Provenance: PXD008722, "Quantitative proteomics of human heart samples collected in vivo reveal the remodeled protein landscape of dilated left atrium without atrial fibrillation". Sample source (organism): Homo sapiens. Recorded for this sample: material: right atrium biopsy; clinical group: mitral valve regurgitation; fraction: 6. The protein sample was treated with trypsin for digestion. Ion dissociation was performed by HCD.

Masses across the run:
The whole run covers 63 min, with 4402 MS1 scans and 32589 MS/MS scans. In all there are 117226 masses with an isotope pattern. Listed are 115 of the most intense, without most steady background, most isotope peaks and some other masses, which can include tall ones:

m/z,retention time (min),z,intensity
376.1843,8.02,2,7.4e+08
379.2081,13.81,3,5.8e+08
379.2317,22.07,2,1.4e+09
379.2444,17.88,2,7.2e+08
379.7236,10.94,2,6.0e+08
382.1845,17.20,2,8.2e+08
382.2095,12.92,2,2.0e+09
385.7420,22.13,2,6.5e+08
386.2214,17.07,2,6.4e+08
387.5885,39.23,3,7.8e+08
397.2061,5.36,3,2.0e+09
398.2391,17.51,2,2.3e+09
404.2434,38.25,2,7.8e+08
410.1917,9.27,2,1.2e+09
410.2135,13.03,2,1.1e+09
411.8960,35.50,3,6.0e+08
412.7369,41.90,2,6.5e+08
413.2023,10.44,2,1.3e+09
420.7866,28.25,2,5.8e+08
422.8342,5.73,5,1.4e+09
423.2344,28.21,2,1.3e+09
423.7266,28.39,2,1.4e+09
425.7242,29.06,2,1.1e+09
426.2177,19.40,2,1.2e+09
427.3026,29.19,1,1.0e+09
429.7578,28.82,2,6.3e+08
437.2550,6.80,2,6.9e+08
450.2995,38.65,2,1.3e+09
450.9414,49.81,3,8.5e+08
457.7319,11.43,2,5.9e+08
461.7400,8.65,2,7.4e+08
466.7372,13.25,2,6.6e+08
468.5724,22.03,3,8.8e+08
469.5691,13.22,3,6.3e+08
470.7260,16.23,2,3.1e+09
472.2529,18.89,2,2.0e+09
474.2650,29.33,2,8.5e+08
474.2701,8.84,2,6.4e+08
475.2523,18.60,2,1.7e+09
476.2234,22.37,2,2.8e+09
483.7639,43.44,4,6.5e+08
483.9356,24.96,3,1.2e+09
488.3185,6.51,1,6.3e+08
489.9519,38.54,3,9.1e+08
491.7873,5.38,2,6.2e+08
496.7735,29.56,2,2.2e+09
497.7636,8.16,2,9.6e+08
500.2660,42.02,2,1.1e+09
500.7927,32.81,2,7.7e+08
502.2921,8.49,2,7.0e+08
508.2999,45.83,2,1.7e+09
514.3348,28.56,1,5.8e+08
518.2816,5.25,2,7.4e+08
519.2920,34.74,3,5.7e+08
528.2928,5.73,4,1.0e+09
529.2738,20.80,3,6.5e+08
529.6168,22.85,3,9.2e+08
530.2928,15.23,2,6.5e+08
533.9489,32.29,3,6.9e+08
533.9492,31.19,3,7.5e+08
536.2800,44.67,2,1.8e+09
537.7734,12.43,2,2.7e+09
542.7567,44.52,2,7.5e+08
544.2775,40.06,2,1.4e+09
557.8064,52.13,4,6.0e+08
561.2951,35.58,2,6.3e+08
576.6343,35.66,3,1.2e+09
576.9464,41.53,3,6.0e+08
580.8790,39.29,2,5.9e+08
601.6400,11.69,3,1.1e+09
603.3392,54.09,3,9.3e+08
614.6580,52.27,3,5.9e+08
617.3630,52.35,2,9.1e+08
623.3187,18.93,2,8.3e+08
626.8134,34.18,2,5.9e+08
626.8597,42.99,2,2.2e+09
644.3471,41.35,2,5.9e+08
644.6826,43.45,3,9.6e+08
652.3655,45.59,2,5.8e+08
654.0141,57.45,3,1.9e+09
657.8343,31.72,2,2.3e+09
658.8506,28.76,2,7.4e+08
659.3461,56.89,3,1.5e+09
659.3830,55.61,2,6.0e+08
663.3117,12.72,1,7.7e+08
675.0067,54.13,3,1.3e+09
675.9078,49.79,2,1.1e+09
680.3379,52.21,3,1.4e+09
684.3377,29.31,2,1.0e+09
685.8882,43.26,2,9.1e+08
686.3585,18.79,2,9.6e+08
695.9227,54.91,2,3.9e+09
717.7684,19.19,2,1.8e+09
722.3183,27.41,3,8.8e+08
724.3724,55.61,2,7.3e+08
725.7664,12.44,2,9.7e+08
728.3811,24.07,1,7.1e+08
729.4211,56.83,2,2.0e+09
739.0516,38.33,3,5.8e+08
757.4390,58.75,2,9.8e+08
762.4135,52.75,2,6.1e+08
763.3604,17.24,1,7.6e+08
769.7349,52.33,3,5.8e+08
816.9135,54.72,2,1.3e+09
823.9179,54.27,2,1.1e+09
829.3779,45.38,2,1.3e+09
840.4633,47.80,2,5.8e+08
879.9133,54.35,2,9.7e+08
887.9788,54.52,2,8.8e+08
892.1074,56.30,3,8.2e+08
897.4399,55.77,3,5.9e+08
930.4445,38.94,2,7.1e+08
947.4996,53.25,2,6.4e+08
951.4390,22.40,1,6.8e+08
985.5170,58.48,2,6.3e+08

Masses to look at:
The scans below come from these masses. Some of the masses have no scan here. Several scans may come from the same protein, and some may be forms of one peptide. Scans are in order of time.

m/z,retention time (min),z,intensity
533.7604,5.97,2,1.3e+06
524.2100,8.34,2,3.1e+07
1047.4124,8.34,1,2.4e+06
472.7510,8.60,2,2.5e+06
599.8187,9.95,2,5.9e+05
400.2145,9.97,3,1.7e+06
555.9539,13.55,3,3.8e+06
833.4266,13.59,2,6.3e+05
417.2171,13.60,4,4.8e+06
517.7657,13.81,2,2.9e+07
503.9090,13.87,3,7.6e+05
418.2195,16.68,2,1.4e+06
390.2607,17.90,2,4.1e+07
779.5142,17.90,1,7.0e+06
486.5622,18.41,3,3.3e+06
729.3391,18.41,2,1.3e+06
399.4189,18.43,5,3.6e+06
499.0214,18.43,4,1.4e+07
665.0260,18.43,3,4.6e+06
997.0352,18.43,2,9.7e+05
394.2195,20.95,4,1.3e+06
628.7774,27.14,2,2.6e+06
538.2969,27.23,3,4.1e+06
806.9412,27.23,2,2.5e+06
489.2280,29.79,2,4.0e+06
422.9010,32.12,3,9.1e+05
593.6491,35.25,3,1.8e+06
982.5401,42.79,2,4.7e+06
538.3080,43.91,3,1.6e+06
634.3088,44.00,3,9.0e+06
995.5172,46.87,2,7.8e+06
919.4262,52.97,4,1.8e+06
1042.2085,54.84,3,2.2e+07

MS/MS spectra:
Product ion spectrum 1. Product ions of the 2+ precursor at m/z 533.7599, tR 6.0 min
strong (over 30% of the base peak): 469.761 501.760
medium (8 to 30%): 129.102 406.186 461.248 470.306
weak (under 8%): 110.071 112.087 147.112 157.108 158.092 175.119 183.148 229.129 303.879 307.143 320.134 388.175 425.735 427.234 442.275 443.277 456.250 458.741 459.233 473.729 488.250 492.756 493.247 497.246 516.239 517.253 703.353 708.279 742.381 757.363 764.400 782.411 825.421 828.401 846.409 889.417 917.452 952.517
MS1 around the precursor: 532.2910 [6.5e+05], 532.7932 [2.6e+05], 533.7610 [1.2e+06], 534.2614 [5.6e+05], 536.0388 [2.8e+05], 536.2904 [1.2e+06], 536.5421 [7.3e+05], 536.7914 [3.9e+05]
Marked peaks: imm(R-NH3) 112.087 | y1-H2O 157.108 | y1-NH3 158.092 | y1 175.119 | y2-NH3 229.129 | y4-CH4SO 442.275 | b4-CH4SO 497.246 | precursor-CH4SO²⁺ 501.760 | b5 708.279 | b6-CH4SO 757.363 | b7-CH4SO 828.401 | y7-CH4SO 846.409
Leading candidate: RM[+15.9949]QEM[+15.9949]IAR (highly likely, 90%)

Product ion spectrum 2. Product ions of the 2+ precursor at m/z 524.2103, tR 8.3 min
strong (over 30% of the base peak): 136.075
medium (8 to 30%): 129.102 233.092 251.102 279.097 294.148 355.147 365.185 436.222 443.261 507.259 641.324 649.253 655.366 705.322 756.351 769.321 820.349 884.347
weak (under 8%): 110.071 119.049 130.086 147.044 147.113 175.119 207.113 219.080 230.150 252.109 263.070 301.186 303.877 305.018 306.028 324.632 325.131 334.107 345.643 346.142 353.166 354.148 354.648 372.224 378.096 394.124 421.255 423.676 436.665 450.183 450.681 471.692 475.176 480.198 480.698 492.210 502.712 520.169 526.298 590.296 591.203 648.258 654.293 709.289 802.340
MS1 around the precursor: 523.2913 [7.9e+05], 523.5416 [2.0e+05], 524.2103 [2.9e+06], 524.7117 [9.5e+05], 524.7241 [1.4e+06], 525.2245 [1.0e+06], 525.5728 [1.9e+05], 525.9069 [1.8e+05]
Marked peaks: y1-H2O 129.102 | y1-NH3 130.086 | imm(Y) 136.075 | y1 147.113 | int(M[+15.9949]A) 219.080 | y2-CH4SO 230.150 | a2 251.102 | int(DM[+15.9949]) 263.070 | b2 279.097 | y2 294.148 | y3-CH4SO 301.186 | int(DM[+15.9949]A) 334.107 | y3 365.185 | y4-CH4SO 372.224 | int(DDM[+15.9949]) 378.096 | b3 394.124 | y4 436.222 | y5-CH4SO 443.261 | precursor-CH4SO²⁺ 492.210 | y5 507.259 | y6-CH4SO 590.296 | y6 654.293 | y7-CH4SO 705.322 | y7 769.321 | y8-CH4SO 820.349 | y8 884.347
Leading candidate: YDDM[+15.9949]AAAM[+15.9949]K (almost certain, 99%)

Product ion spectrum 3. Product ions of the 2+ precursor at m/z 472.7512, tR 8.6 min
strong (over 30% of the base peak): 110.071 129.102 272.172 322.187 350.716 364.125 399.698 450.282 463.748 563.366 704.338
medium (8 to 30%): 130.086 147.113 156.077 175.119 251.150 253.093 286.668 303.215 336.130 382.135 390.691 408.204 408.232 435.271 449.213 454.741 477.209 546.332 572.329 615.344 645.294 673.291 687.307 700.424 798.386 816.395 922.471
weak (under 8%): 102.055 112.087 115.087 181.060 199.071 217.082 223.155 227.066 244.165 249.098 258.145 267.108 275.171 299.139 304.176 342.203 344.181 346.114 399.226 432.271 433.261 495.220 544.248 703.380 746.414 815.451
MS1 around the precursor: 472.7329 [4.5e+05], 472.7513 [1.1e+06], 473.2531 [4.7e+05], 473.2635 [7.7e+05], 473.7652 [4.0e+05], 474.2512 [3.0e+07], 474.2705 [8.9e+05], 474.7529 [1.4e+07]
Marked peaks: a1 102.055 | imm(H) 110.071 | imm(R-NH3) 112.087 | y1-H2O 129.102 | y1-NH3 130.086 | y1 147.113 | a2 217.082 | int(HL-CO) 223.155 | b2-H2O 227.066 | int(HL) 251.150 | int(DH) 253.093 | y2 303.215 | int(FR) 304.176 | y5-NH3²⁺ 342.203 | y5²⁺ 350.716 | b3-H2O 364.125 | b3 382.135 | b6-H2O²⁺ 390.691 | y6-H2O²⁺ 399.226 | b6²⁺ 399.698 | y6²⁺ 408.232 | y3-H2O 432.271 | y3 450.282 | precursor-H2O²⁺ 463.748 | b4-H2O 477.209 | b4 495.220 | y4 563.366 | y5 700.424 | b6 798.386 | y6 815.451
Leading candidate: EDHLFRK (almost certain, 99%)

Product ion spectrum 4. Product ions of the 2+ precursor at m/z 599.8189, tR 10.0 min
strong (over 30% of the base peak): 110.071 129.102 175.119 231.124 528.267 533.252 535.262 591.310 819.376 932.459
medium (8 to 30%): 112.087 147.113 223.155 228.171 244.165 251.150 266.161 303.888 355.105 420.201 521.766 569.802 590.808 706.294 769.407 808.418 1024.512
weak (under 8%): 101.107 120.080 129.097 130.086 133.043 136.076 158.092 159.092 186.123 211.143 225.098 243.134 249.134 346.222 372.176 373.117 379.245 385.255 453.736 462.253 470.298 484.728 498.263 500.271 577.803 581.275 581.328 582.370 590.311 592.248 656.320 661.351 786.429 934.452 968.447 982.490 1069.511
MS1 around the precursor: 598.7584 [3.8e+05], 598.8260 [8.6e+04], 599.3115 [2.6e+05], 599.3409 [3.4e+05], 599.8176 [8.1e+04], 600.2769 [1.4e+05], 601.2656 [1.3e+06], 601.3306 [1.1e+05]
Marked peaks: a1 101.107 | imm(H) 110.071 | imm(R-NH3) 112.087 | y1-NH3 158.092 | y1 175.119 | int(HL-CO) 223.155 | b2-NH3 249.134 | int(HL) 251.150 | b2 266.161 | b3 379.245 | y3 420.201 | y9²⁺ 535.262 | precursor-H2O²⁺ 590.311 | precursor-H2O²⁺ isotope 590.808 | y5 592.248 | y6 706.294 | y7 819.376 | y8 932.459 | y9 1069.511
Leading candidate: KHLLNGDNMR picked at isotope +1 (highly likely, 90%)

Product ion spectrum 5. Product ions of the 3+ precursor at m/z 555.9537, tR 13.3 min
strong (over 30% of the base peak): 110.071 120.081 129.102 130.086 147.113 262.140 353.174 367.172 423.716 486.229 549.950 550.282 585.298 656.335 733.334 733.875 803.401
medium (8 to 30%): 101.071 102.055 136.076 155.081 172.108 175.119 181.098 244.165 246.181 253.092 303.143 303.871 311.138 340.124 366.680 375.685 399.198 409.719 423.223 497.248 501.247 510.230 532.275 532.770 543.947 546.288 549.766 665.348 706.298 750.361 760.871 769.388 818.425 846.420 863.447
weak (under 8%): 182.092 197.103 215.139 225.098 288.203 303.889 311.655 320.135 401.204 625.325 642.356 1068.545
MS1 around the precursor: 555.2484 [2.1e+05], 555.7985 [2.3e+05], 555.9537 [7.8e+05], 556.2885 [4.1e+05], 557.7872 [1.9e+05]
Marked peaks: a1 101.071 | imm(E) 102.055 | imm(H) 110.071 | imm(F) 120.081 | y1-H2O 129.102 | y1-NH3 130.086 | y1 147.113 | a2 172.108 | b2-H2O 182.092 | int(SH-CO) 197.103 | int(SH) 225.098 | int(HD) 253.092 | y2 262.140 | b5-NH3²⁺ 303.143 | b5²⁺ 311.655 | b3-NH3 320.135 | int(SHD) 340.124 | b6-H2O²⁺ 366.680 | b6-NH3²⁺ 367.172 | b6²⁺ 375.685 | y3 399.198 | b7-H2O²⁺ 423.223 | b7-NH3²⁺ 423.716 | y4 486.229 | b8-NH3²⁺ 497.248 | b9-H2O²⁺ 532.275 | b9-NH3²⁺ 532.770 | precursor-H2O³⁺ 549.950 | precursor-NH3³⁺ 550.282 | y5 585.298 | b11-H2O²⁺ 625.325 | y6 656.335 | y11²⁺ 665.348 | b6-NH3 733.334 | y12²⁺ 733.875 | b6 750.361 | y13²⁺ 769.388 | y7 803.401 | b7-NH3 846.420 | b7 863.447
Leading candidate: QAHREQLFAVSHDK (almost certain, 99%)

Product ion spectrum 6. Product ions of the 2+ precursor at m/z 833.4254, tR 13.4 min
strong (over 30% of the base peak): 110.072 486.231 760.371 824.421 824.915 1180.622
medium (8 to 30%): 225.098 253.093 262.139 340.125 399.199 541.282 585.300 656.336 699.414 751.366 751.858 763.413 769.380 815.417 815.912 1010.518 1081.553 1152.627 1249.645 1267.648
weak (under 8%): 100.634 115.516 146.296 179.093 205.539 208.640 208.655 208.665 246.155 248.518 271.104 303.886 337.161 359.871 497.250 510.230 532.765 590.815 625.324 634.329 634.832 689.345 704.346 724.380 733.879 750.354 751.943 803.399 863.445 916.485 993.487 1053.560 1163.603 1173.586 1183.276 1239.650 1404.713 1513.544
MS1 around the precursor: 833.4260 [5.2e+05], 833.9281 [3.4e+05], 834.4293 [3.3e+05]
The same neutral mass as scan 5, at another charge and at about the same time. Recurring here: that scan's b7, y2, y3, y4, y5, y6, y7 and y12²⁺.
Marked peaks: imm(H) 110.072 | int(SH) 225.098 | int(HD) 253.093 | y2 262.139 | b3 337.161 | int(SHD) 340.125 | y3 399.199 | y4 486.231 | b8-NH3²⁺ 497.250 | b9-NH3²⁺ 532.765 | b9²⁺ 541.282 | y5 585.300 | b10²⁺ 590.815 | b11-H2O²⁺ 625.324 | b11²⁺ 634.329 | b11²⁺ isotope 634.832 | y6 656.336 | y12²⁺ 733.879 | b13-H2O²⁺ 751.366 | b13-NH3²⁺ 751.858 | b13²⁺ 760.371 | y7 803.399 | precursor-H2O²⁺ 824.421 | precursor-NH3²⁺ 824.915 | b7 863.445 | y8 916.485 | b8-NH3 993.487 | b8 1010.518 | a9 1053.560 | b9 1081.553 | a10 1152.627 | b10-NH3 1163.603 | y10 1173.586 | b10 1180.622 | a11 1239.650 | b11-H2O 1249.645 | b11 1267.648 | b12 1404.713
Leading candidate: QAHREQLFAVSHDK (almost certain, 99%)

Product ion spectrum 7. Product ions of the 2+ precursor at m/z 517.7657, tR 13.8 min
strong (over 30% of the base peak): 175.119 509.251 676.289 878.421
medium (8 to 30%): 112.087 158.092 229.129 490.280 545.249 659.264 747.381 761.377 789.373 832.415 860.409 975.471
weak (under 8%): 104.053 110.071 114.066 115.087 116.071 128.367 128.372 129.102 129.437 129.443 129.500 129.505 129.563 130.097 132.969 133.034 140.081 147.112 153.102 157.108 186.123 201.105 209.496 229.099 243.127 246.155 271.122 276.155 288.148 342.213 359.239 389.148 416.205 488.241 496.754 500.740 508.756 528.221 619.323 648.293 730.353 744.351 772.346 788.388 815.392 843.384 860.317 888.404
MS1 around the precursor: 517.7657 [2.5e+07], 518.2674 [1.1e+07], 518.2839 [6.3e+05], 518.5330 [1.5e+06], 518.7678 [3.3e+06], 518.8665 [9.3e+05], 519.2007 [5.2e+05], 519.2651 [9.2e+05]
Marked peaks: imm(M) 104.053 | imm(R-NH3) 112.087 | y1-H2O 157.108 | y1-NH3 158.092 | y1 175.119 | y2-NH3 229.129 | y2 246.155 | b2-NH3 271.122 | b2 288.148 | y3-NH3 342.213 | y3 359.239 | int(MQE) 389.148 | b3 416.205 | y4 490.280 | precursor-H2O²⁺ 508.756 | precursor-NH3²⁺ 509.251 | b4-NH3 528.221 | b4 545.249 | y5 619.323 | a5 648.293 | b5-NH3 659.264 | b5 676.289 | y6-NH3 730.353 | y6 747.381 | a6 761.377 | b6-NH3 772.346 | b6 789.373 | a7 832.415 | b7-NH3 843.384 | b7 860.409 | y7 878.421
Leading candidate: RMQEMIAR (almost certain, 99%)

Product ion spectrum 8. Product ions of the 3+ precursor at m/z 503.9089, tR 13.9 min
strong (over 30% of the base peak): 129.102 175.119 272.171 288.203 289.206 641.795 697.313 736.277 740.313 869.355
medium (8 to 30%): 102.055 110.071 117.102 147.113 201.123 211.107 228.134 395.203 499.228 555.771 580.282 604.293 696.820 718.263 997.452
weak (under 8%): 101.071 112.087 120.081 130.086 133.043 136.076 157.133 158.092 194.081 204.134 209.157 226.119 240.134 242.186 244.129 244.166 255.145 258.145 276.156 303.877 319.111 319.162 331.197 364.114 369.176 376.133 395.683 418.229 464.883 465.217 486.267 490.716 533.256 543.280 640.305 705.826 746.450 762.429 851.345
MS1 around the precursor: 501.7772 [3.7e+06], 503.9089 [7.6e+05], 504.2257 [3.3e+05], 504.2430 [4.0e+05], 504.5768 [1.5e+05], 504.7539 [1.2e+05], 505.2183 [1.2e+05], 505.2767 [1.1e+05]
Marked peaks: imm(Q) 101.071 | imm(E) 102.055 | imm(R-NH3) 112.087 | imm(C(cam)) 133.043 | imm(Y) 136.076 | y1-NH3 158.092 | y1 175.119 | b2-NH3 211.107 | b2 228.134 | y3 395.203 | y8-NH3²⁺ 490.716 | y8²⁺ 499.228 | y9²⁺ 555.771 | y5 580.282 | y11²⁺ 641.795 | y12-H2O²⁺ 696.820 | y12-NH3²⁺ 697.313 | y12²⁺ 705.826 | y6 740.313 | y7-H2O 851.345 | y7 869.355 | y8 997.452
Leading candidate: VQGDIKEC[+57.0215]GQGYR (almost certain, 99%)

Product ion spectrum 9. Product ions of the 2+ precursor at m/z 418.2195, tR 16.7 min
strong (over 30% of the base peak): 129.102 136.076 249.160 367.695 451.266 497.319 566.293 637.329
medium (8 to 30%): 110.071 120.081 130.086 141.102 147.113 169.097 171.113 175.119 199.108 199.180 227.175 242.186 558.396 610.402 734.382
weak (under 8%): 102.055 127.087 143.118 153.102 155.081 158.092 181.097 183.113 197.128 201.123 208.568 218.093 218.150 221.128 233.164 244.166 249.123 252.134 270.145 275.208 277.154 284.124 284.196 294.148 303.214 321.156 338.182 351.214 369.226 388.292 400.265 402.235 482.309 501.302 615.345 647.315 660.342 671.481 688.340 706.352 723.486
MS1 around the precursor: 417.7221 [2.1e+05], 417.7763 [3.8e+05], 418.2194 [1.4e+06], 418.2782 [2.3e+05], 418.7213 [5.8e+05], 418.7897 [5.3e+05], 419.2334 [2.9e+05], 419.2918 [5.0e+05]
Marked peaks: imm(Y) 136.076 | int(PA-CO) 141.102 | y1-NH3 158.092 | int(PA) 169.097 | a2 171.113 | y1 175.119 | b2-H2O 181.097 | b2 199.108 | int(IY-CO) 249.160 | b3-H2O 252.134 | b3 270.145 | int(IY) 277.154 | int(PAD) 284.124 | y2-NH3 321.156 | y2 338.182 | y6²⁺ 367.695 | y3 451.266 | y4 566.293 | y5 637.329 | y6 734.382
Leading candidate: TPADIYR (almost certain, 99%)

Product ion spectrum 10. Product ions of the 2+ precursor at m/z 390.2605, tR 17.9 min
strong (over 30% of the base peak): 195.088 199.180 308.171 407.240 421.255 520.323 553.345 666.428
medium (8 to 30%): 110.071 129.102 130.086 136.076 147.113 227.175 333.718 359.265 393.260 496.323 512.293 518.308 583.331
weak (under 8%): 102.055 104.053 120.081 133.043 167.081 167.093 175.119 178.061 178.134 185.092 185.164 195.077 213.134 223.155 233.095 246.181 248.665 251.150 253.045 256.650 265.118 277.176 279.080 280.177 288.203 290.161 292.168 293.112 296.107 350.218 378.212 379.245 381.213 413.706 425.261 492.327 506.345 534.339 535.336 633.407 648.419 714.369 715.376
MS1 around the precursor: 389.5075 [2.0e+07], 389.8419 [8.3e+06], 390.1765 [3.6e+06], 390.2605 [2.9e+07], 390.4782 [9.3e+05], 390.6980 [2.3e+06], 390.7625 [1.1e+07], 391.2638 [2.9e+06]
Marked peaks: imm(H) 110.071 | y1-H2O 129.102 | y1-NH3 130.086 | y1 147.113 | int(GH-CO) 167.093 | int(GH) 195.088 | a2 199.180 | int(HL-CO) 223.155 | b2 227.175 | y2 246.181 | y4²⁺ 248.665 | int(HL) 251.150 | y5²⁺ 277.176 | int(LGH) 308.171 | y6²⁺ 333.718 | int(HLV) 350.218 | y3 359.265 | a4 393.260 | int(GHLV) 407.240 | b4 421.255 | y4 496.323 | a5 506.345 | b5 534.339 | y5 553.345 | b6 633.407 | y6 666.428
Leading candidate: LLGHLVK (almost certain, 99%)
Probably co-isolated: C[+57.0215]YEMASHLR, charge 3, m/z 389.51; its peaks: y1 175.119 | y2 288.203 | y3 425.261 | y4 512.293 | y5 583.331 | y6 714.369

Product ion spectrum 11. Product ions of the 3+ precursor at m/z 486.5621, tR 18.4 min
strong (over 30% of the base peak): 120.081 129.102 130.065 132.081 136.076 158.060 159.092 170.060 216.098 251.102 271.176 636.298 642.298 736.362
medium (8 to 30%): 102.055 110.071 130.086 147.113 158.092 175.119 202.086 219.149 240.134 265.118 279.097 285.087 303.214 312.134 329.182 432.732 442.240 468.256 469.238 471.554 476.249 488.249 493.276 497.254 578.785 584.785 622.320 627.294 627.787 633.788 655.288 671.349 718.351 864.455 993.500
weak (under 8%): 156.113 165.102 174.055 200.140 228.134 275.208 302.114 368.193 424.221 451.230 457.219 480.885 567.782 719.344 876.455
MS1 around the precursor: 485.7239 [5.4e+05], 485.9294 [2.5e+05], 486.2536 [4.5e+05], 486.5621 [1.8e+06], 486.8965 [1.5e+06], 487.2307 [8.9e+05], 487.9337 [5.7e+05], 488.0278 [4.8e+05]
Marked peaks: imm(E) 102.055 | y1-H2O 129.102 | y1-NH3 130.086 | imm(Y) 136.076 | y1 147.113 | imm(W) 159.092 | y2 275.208 | b2 302.114 | y6-NH3²⁺ 424.221 | y6²⁺ 432.732 | y3-NH3 476.249 | precursor-NH3³⁺ 480.885 | y7-H2O²⁺ 488.249 | y3 493.276 | y7²⁺ 497.254 | y8²⁺ 578.785 | y4 622.320 | y9-H2O²⁺ 627.294 | y9-NH3²⁺ 627.787 | y9²⁺ 636.298 | y5-H2O 718.351 | y5 736.362 | y6 864.455 | y7 993.500
Leading candidate: WDYEKNEW[+31.9898]KK (highly likely, 90%)

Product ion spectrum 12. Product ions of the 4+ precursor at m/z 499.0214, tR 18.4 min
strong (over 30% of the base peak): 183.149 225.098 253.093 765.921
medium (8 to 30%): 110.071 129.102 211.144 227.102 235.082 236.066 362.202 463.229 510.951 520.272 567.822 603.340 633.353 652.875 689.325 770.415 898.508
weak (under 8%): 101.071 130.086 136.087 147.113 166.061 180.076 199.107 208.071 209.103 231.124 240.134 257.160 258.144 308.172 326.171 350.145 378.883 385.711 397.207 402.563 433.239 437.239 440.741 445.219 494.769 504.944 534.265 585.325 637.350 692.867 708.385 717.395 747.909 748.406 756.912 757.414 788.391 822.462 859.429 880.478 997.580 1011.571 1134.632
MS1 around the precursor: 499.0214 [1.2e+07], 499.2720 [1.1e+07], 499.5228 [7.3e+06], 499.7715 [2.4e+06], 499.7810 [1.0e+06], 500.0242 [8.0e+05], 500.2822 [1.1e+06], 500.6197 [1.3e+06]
Marked peaks: imm(Q) 101.071 | imm(H) 110.071 | y1-H2O 129.102 | y1-NH3 130.086 | y1 147.113 | int(PL-CO) 183.149 | int(PE-CO) 199.107 | int(AH) 209.103 | int(PL) 211.144 | a2 225.098 | int(PE) 227.102 | b2-H2O 235.082 | b2 253.093 | y2-H2O 257.160 | y2-NH3 258.144 | int(VAH) 308.172 | int(PEV) 326.171 | b3 350.145 | y3 362.202 | y10³⁺ 378.883 | y7²⁺ 385.711 | int(PEVA) 397.207 | y11³⁺ 402.563 | y4 433.239 | int(PLPE) 437.239 | b4-H2O 445.219 | b4 463.229 | precursor-NH3⁴⁺ 494.769 | y14³⁺ 510.951 | y5 520.272 | int(PEVAH) 534.265 | y10²⁺ 567.822 | y11²⁺ 603.340 | y6 633.353 | y12²⁺ 652.875 | b6 689.325 | y13-H2O²⁺ 708.385 | y13²⁺ 717.395 | y14-H2O²⁺ 756.912 | y14-NH3²⁺ 757.414 | y14²⁺ 765.921 | y7 770.415 | b7 788.391 | y15²⁺ 822.462 | b8 859.429 | y8 898.508 | y9 997.580 | y10 1134.632
Leading candidate: DHPLPEVAHVKHLSASQK (almost certain, 99%)

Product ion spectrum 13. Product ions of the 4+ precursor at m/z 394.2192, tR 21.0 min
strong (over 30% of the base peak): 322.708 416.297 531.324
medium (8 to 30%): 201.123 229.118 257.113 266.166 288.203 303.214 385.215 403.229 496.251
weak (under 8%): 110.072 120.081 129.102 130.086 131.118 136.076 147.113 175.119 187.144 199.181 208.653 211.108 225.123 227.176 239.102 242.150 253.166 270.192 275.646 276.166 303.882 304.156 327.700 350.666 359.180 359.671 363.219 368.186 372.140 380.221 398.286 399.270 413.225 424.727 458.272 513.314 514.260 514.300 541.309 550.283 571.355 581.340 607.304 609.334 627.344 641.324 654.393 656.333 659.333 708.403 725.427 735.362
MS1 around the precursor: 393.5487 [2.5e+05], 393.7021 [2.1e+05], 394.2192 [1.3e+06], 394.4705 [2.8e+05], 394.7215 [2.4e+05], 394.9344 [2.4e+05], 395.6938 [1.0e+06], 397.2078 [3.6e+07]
Marked peaks: imm(H) 110.072 | y1 175.119 | b2-H2O 225.123 | y4²⁺ 275.646 | y2 276.166 | y5²⁺ 304.156 | y6-H2O²⁺ 359.180 | y6-NH3²⁺ 359.671 | y6²⁺ 368.186 | y3 413.225 | y7²⁺ 424.727 | b4-H2O 496.251 | b4 514.260 | y4 550.283 | y5 607.304 | b5-H2O 609.334 | b5 627.344 | b6-H2O 708.403 | y6 735.362
Leading candidate: ELRDLVLQGHHTR (almost certain, 99%)

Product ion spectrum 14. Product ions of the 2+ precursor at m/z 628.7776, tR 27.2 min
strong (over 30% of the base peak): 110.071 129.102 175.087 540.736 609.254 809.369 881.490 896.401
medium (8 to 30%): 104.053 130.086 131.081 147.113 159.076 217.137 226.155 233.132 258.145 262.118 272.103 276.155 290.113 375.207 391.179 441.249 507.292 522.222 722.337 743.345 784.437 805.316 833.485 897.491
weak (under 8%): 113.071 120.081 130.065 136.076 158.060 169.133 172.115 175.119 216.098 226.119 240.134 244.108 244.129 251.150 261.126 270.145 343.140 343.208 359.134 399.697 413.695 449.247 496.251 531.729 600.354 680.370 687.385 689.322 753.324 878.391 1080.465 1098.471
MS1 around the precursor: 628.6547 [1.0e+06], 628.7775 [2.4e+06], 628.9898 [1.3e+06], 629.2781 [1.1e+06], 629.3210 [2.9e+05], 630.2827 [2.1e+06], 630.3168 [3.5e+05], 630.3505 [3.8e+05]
Marked peaks: imm(M) 104.053 | y1-H2O 129.102 | y1-NH3 130.086 | a2 131.081 | y1 147.113 | b2 159.076 | y2-H2O 258.145 | int(SW[+15.9949]-CO) 262.118 | int(SW[+15.9949]-H2O) 272.103 | y2 276.155 | int(SW[+15.9949]) 290.113 | b3-H2O 343.140 | y3 391.179 | y4 522.222 | y9-H2O²⁺ 540.736 | y5 609.254 | y6 722.337 | y7 809.369 | y8-H2O 878.391 | y8 896.401 | y9-H2O 1080.465 | y9 1098.471
Leading candidate: ASW[+15.9949]SSLSMDEK (highly likely, 90%)

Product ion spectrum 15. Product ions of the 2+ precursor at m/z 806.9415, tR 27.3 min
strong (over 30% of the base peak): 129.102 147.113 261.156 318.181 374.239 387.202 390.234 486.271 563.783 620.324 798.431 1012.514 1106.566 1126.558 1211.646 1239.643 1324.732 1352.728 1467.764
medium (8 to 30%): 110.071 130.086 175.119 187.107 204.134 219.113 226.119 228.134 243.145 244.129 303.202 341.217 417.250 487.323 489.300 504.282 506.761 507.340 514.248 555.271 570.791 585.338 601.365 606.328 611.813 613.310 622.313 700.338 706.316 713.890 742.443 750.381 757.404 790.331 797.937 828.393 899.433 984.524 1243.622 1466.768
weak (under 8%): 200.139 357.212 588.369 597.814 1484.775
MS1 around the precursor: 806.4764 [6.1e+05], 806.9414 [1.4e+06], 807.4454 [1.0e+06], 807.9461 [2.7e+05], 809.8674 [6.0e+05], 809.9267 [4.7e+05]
Marked peaks: y1-H2O 129.102 | y1-NH3 130.086 | y1 147.113 | b2 187.107 | int(LN-CO) 200.139 | b3-H2O 226.119 | int(LN) 228.134 | y2-H2O 243.145 | b3 244.129 | y2 261.156 | int(LNL) 341.217 | y3-NH3 357.212 | y3 374.239 | y4 487.323 | b10²⁺ 506.761 | b11-NH3²⁺ 555.271 | b11²⁺ 563.783 | y5 601.365 | b12-NH3²⁺ 611.813 | b12²⁺ 620.324 | b7 700.338 | y13²⁺ 713.890 | y14²⁺ 757.404 | precursor-H2O²⁺ 797.937 | precursor-NH3²⁺ 798.431 | b8 828.393 | b9 899.433 | a10 984.524 | b10 1012.514 | b11 1126.558 | a12 1211.646 | b12 1239.643 | a13 1324.732 | b13 1352.728 | b14 1466.768 | b14 isotope 1467.764
Leading candidate: VSGQGRDQALNLLNK (almost certain, 99%)

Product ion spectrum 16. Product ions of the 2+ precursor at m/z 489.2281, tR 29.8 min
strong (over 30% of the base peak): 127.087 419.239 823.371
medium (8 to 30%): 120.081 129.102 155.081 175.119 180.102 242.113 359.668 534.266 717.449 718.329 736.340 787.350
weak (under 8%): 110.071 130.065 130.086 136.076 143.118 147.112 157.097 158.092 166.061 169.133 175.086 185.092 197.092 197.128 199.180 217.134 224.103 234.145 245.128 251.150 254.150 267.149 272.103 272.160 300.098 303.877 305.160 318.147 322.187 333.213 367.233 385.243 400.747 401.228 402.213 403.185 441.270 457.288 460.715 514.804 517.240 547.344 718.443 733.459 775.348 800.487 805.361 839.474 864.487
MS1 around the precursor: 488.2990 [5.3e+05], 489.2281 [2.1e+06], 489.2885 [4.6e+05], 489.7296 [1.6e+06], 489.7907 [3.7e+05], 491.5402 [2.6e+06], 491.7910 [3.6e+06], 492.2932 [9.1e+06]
Marked peaks: imm(F) 120.081 | a2 127.087 | b2 155.081 | int(PS-CO) 157.097 | y1-NH3 158.092 | y1 175.119 | int(PS) 185.092 | int(PF-CO) 217.134 | b3-H2O 224.103 | b3 242.113 | int(PF) 245.128 | y2-NH3 305.160 | y2 322.187 | y5-H2O²⁺ 359.668 | y3-H2O 401.228 | y3-NH3 402.213 | y6-H2O²⁺ 403.185 | y3 419.239 | y7²⁺ 460.715 | y4-NH3 517.240 | y4 534.266 | y5-H2O 718.329 | y5 736.340 | y6-H2O 805.361 | y6 823.371
Leading candidate: GPSW[+15.9949]DPFR (highly likely, 90%)

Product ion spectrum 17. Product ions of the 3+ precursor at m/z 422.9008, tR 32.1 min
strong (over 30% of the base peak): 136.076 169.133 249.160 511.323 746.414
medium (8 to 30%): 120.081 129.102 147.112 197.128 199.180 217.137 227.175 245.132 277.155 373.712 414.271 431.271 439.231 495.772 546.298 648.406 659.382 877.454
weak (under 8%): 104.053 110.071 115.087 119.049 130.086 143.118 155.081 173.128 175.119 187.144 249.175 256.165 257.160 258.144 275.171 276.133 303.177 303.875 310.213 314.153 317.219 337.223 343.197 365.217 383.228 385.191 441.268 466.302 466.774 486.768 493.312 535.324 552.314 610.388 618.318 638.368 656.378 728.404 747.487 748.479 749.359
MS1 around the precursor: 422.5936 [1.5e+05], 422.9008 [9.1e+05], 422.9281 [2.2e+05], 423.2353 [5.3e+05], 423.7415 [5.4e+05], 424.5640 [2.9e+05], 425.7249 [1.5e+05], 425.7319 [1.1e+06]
Marked peaks: imm(M) 104.053 | y1-H2O 129.102 | y1-NH3 130.086 | imm(Y) 136.076 | y1 147.112 | int(LL-CO) 199.180 | int(LM-CO) 217.137 | int(LL) 227.175 | int(LM) 245.132 | a2 249.160 | b2 277.155 | y6²⁺ 373.712 | y3 431.271 | y7²⁺ 439.231 | y8-H2O²⁺ 486.768 | y8²⁺ 495.772 | y4 546.298 | y9²⁺ 552.314 | y5 659.382 | y6-H2O 728.404 | y6 746.414 | y7 877.454
Leading candidate: YLLMSIDQRK (highly likely, 90%) or YLLMSIDRQK (less likely, 10%)
The order of two neighbouring residues is in doubt.

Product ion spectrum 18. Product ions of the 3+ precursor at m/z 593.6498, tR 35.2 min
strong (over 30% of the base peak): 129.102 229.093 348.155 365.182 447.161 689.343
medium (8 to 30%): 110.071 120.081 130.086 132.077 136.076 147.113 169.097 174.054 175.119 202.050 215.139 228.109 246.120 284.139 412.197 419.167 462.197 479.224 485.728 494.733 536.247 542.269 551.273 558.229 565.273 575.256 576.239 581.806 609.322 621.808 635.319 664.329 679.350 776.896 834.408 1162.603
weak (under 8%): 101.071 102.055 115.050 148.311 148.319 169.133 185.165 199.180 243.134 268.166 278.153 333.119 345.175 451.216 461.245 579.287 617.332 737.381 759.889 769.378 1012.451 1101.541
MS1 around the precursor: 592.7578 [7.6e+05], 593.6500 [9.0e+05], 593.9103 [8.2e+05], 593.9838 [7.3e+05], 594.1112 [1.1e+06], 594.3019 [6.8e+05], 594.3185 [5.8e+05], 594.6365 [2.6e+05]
Marked peaks: imm(Q) 101.071 | imm(E) 102.055 | imm(F) 120.081 | y1-H2O 129.102 | y1-NH3 130.086 | y1 147.113 | y2 278.153 | y5²⁺ 345.175 | y9²⁺ 581.806 | b5 617.332 | y5 689.343 | y12-CH4SO²⁺ 737.381 | y12²⁺ 769.378 | y9 1162.603
Leading candidate: KLVM[+15.9949]EPTFKPWQMK (highly likely, 90%)

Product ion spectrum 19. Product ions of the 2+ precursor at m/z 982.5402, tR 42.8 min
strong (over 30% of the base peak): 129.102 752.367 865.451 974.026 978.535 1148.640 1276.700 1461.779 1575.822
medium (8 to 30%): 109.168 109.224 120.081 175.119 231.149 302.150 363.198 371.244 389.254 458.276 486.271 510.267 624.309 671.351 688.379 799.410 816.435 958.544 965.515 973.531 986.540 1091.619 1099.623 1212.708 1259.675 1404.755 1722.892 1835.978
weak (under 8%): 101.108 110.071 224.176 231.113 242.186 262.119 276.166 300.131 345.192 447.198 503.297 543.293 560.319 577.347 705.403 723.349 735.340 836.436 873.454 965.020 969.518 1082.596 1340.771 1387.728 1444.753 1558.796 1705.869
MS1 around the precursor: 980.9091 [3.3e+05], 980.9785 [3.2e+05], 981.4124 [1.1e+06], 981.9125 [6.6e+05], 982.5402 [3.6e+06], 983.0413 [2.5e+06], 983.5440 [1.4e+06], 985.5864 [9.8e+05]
Marked peaks: a1 101.108 | imm(F) 120.081 | y1 175.119 | b2-H2O 224.176 | b2 242.186 | int(FN) 262.119 | y2 276.166 | int(NGQ) 300.131 | y3-H2O 345.192 | y3 363.198 | b3-H2O 371.244 | b3 389.254 | int(FNGQ) 447.198 | b4-NH3 486.271 | b4 503.297 | y4 510.267 | b5-NH3 543.293 | b5 560.319 | y5 624.309 | b6-NH3 671.351 | b6 688.379 | y6-NH3 735.340 | y6 752.367 | b7-NH3 799.410 | b7 816.435 | y7 865.451 | b8 873.454 | a9 958.544 | b9-NH3 969.518 | precursor-H2O²⁺ 973.531 | precursor-NH3²⁺ 974.026 | y8 978.535 | b9 986.540 | b10-NH3 1082.596 | y9 1091.619 | b10 1099.623 | y10 1148.640 | b11 1212.708 | y11-NH3 1259.675 | y11 1276.700 | b12 1340.771 | y12-NH3 1387.728 | y12 1404.755 | y13-NH3 1444.753 | y13 1461.779 | y14-NH3 1558.796 | y14 1575.822 | y15-NH3 1705.869 | y15 1722.892 | y16 1835.978
Leading candidate: KLFNGQQGIIIQNFSTR (almost certain, 99%)

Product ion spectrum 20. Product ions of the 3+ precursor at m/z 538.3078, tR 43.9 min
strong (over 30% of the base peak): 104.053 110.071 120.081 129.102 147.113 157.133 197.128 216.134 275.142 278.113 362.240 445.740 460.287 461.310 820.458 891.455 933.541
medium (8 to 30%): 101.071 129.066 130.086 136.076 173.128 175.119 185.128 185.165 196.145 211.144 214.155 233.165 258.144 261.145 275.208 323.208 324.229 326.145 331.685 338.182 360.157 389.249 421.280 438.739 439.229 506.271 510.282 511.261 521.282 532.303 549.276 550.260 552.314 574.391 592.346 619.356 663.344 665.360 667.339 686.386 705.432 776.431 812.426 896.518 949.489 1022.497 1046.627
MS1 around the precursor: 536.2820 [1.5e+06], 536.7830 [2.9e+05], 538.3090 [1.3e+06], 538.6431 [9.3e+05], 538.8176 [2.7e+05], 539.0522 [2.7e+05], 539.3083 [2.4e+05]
Marked peaks: a1 101.071 | imm(M) 104.053 | imm(H) 110.071 | y1-H2O 129.102 | y1-NH3 130.086 | y1 147.113 | a2 214.155 | int(SK) 216.134 | b5-H2O²⁺ 275.142 | y2 275.208 | int(TSH) 326.145 | b6-H2O²⁺ 331.685 | int(SHL) 338.182 | int(LDM) 360.157 | y3 362.240 | int(ITSH) 439.229 | b8-H2O²⁺ 445.740 | y4 461.310 | b9-H2O²⁺ 511.261 | precursor-H2O³⁺ 532.303 | b5-H2O 549.276 | b5-NH3 550.260 | y5 574.391 | y10²⁺ 592.346 | b6-NH3 663.344 | y12²⁺ 686.386 | y6 705.432 | b7-NH3 776.431 | y7 820.458 | b8-NH3 891.455 | y8 933.541 | b9-NH3 1022.497 | y9 1046.627
Leading candidate: QITSHLLDMLVSKK (almost certain, 99%)

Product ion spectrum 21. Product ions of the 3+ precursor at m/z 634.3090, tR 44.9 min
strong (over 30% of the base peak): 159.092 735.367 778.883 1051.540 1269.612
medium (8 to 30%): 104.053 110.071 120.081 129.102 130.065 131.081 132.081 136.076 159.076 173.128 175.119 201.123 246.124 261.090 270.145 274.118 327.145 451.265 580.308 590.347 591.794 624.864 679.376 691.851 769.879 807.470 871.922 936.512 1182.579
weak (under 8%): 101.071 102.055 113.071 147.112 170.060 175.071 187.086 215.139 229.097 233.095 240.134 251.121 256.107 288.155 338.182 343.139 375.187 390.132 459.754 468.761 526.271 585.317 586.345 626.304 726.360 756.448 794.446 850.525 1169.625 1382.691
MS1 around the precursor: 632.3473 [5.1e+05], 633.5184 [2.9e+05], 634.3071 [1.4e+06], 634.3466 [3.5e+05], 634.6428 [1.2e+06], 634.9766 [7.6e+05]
Marked peaks: imm(E) 102.055 | imm(M) 104.053 | a2 131.081 | imm(Y) 136.076 | b2 159.076 | imm(W) 159.092 | int(SL-CO) 173.128 | int(SS) 175.071 | y1 175.119 | int(SL) 201.123 | int(SW-CO) 246.124 | int(SW-H2O) 256.107 | int(SSL-H2O) 270.145 | int(SW) 274.118 | int(SSL) 288.155 | b3-H2O 327.145 | y2 338.182 | int(SSLS) 375.187 | y3 451.265 | y7-H2O²⁺ 459.754 | y7²⁺ 468.761 | y8²⁺ 526.271 | y4 580.308 | y9²⁺ 591.794 | y10-H2O²⁺ 626.304 | y5 679.376 | y11²⁺ 691.851 | y12-H2O²⁺ 726.360 | y12²⁺ 735.367 | y13-H2O²⁺ 769.879 | y13²⁺ 778.883 | y6 807.470 | y14²⁺ 871.922 | y7 936.512 | y8 1051.540 | y9 1182.579 | y10 1269.612 | y11 1382.691
Leading candidate: ASWSSLSMDEKVELYR (almost certain, 99%)

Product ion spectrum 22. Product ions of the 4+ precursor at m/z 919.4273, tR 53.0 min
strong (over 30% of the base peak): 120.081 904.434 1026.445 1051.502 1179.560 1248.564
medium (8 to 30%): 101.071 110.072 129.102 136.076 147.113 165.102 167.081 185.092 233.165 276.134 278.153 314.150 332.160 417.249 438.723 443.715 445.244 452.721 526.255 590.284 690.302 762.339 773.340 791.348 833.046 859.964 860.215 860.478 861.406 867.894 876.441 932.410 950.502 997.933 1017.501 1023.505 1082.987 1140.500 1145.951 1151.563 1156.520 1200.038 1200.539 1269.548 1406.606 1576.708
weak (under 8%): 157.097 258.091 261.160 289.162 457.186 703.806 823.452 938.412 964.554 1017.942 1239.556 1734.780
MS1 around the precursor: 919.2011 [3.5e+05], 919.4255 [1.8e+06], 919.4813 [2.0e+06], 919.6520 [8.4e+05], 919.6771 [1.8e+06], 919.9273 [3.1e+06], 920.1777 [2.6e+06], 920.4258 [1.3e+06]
Marked peaks: nothing assigned
Leading candidate: none found

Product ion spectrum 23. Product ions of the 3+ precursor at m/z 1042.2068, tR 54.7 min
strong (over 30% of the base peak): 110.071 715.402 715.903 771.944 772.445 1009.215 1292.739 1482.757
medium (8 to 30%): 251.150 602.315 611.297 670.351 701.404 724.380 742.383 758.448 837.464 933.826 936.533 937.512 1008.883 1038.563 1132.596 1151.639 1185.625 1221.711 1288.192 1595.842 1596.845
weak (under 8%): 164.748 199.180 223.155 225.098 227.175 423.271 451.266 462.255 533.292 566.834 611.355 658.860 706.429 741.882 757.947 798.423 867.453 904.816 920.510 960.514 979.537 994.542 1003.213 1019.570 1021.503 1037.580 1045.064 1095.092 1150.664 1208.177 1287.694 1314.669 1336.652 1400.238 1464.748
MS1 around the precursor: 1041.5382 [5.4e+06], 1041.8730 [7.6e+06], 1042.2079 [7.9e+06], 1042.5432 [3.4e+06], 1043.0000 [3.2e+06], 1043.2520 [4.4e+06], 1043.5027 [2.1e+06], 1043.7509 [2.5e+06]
Marked peaks: imm(H) 110.071 | a2 199.180 | b2 227.175 | a4 423.271 | b4 451.266 | b10-H2O²⁺ 566.834 | b5 611.297 | b11²⁺ 611.355 | b6 724.380 | b7 837.464 | b8 936.533 | b9-H2O 1019.570 | b9 1037.580 | b10 1150.664 | b11 1221.711 | b12 1292.739
Leading candidate: LLSHC[+57.0215]LLVTLAARFPADFTAEAHAAWDK (highly likely, 90%)

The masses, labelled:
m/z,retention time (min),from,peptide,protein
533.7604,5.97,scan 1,RM[+15.9949]QEM[+15.9949]IAR,SEPTIN2
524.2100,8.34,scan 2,YDDM[+15.9949]AAAM[+15.9949]K,YWHAG (or a close relative)
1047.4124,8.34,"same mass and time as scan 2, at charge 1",YDDM[+15.9949]AAAM[+15.9949]K,YWHAG (or a close relative)
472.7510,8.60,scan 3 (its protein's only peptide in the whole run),EDHLFRK,HLA-DRA (rests on one peptide)
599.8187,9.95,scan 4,KHLLNGDNMR picked at isotope +1,PITRM1
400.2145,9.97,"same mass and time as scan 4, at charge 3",KHLLNGDNMR picked at isotope +1,PITRM1
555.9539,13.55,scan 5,QAHREQLFAVSHDK,PITRM1
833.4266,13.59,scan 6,QAHREQLFAVSHDK,PITRM1
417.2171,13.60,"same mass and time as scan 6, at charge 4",QAHREQLFAVSHDK,PITRM1
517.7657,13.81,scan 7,RMQEMIAR,SEPTIN2
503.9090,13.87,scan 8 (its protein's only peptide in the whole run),VQGDIKEC[+57.0215]GQGYR,THSD7A (rests on one peptide)
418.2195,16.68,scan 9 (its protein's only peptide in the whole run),TPADIYR,URI1 (rests on one peptide)
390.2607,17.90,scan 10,LLGHLVK,DARS1
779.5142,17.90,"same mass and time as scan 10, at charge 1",LLGHLVK,DARS1
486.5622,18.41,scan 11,WDYEKNEW[+31.9898]KK,COX4I1
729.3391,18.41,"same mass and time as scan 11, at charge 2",WDYEKNEW[+31.9898]KK,COX4I1
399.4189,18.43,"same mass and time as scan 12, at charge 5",DHPLPEVAHVKHLSASQK,COX4I1
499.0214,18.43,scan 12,DHPLPEVAHVKHLSASQK,COX4I1
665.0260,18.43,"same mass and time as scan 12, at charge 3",DHPLPEVAHVKHLSASQK,COX4I1
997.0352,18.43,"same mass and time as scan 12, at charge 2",DHPLPEVAHVKHLSASQK,COX4I1
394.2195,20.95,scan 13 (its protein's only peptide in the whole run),ELRDLVLQGHHTR,FCSK (rests on one peptide)
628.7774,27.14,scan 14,ASW[+15.9949]SSLSMDEK,COX4I1
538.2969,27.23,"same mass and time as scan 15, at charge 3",VSGQGRDQALNLLNK,UNC45B
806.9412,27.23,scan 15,VSGQGRDQALNLLNK,UNC45B
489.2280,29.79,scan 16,GPSW[+15.9949]DPFR,HSPB1
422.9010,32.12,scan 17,YLLMSIDQRK,MRPS15
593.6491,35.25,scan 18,KLVM[+15.9949]EPTFKPWQMK,PITRM1
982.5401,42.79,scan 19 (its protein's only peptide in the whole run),KLFNGQQGIIIQNFSTR,NEGR1 (rests on one peptide)
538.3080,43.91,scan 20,QITSHLLDMLVSKK,UNC45B
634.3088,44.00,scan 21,ASWSSLSMDEKVELYR,COX4I1
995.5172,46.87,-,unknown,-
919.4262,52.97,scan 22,unknown,-
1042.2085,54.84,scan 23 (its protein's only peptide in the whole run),LLSHC[+57.0215]LLVTLAARFPADFTAEAHAAWDK,HBZ (or a close relative) (rests on one peptide)

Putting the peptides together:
- Scans 4, 5, 6 and 18: 3 peptides of Presequence protease, mitochondrial (PITRM1, Q5JRX3). These scans cover residues 770-779, 841-854 and 987-1000 of its 1037 residues.
- Scans 11, 12, 14 and 21: 4 peptides of Cytochrome c oxidase subunit 4 isoform 1, mitochondrial (COX4I1, P13073). These scans cover residues 43-60, 68-83 and 160-169 of its 169 residues.
- Scans 15 and 20: 2 peptides of Protein unc-45 homolog B (UNC45B, Q8IWX7). These scans cover residues 277-305 of its 931 residues.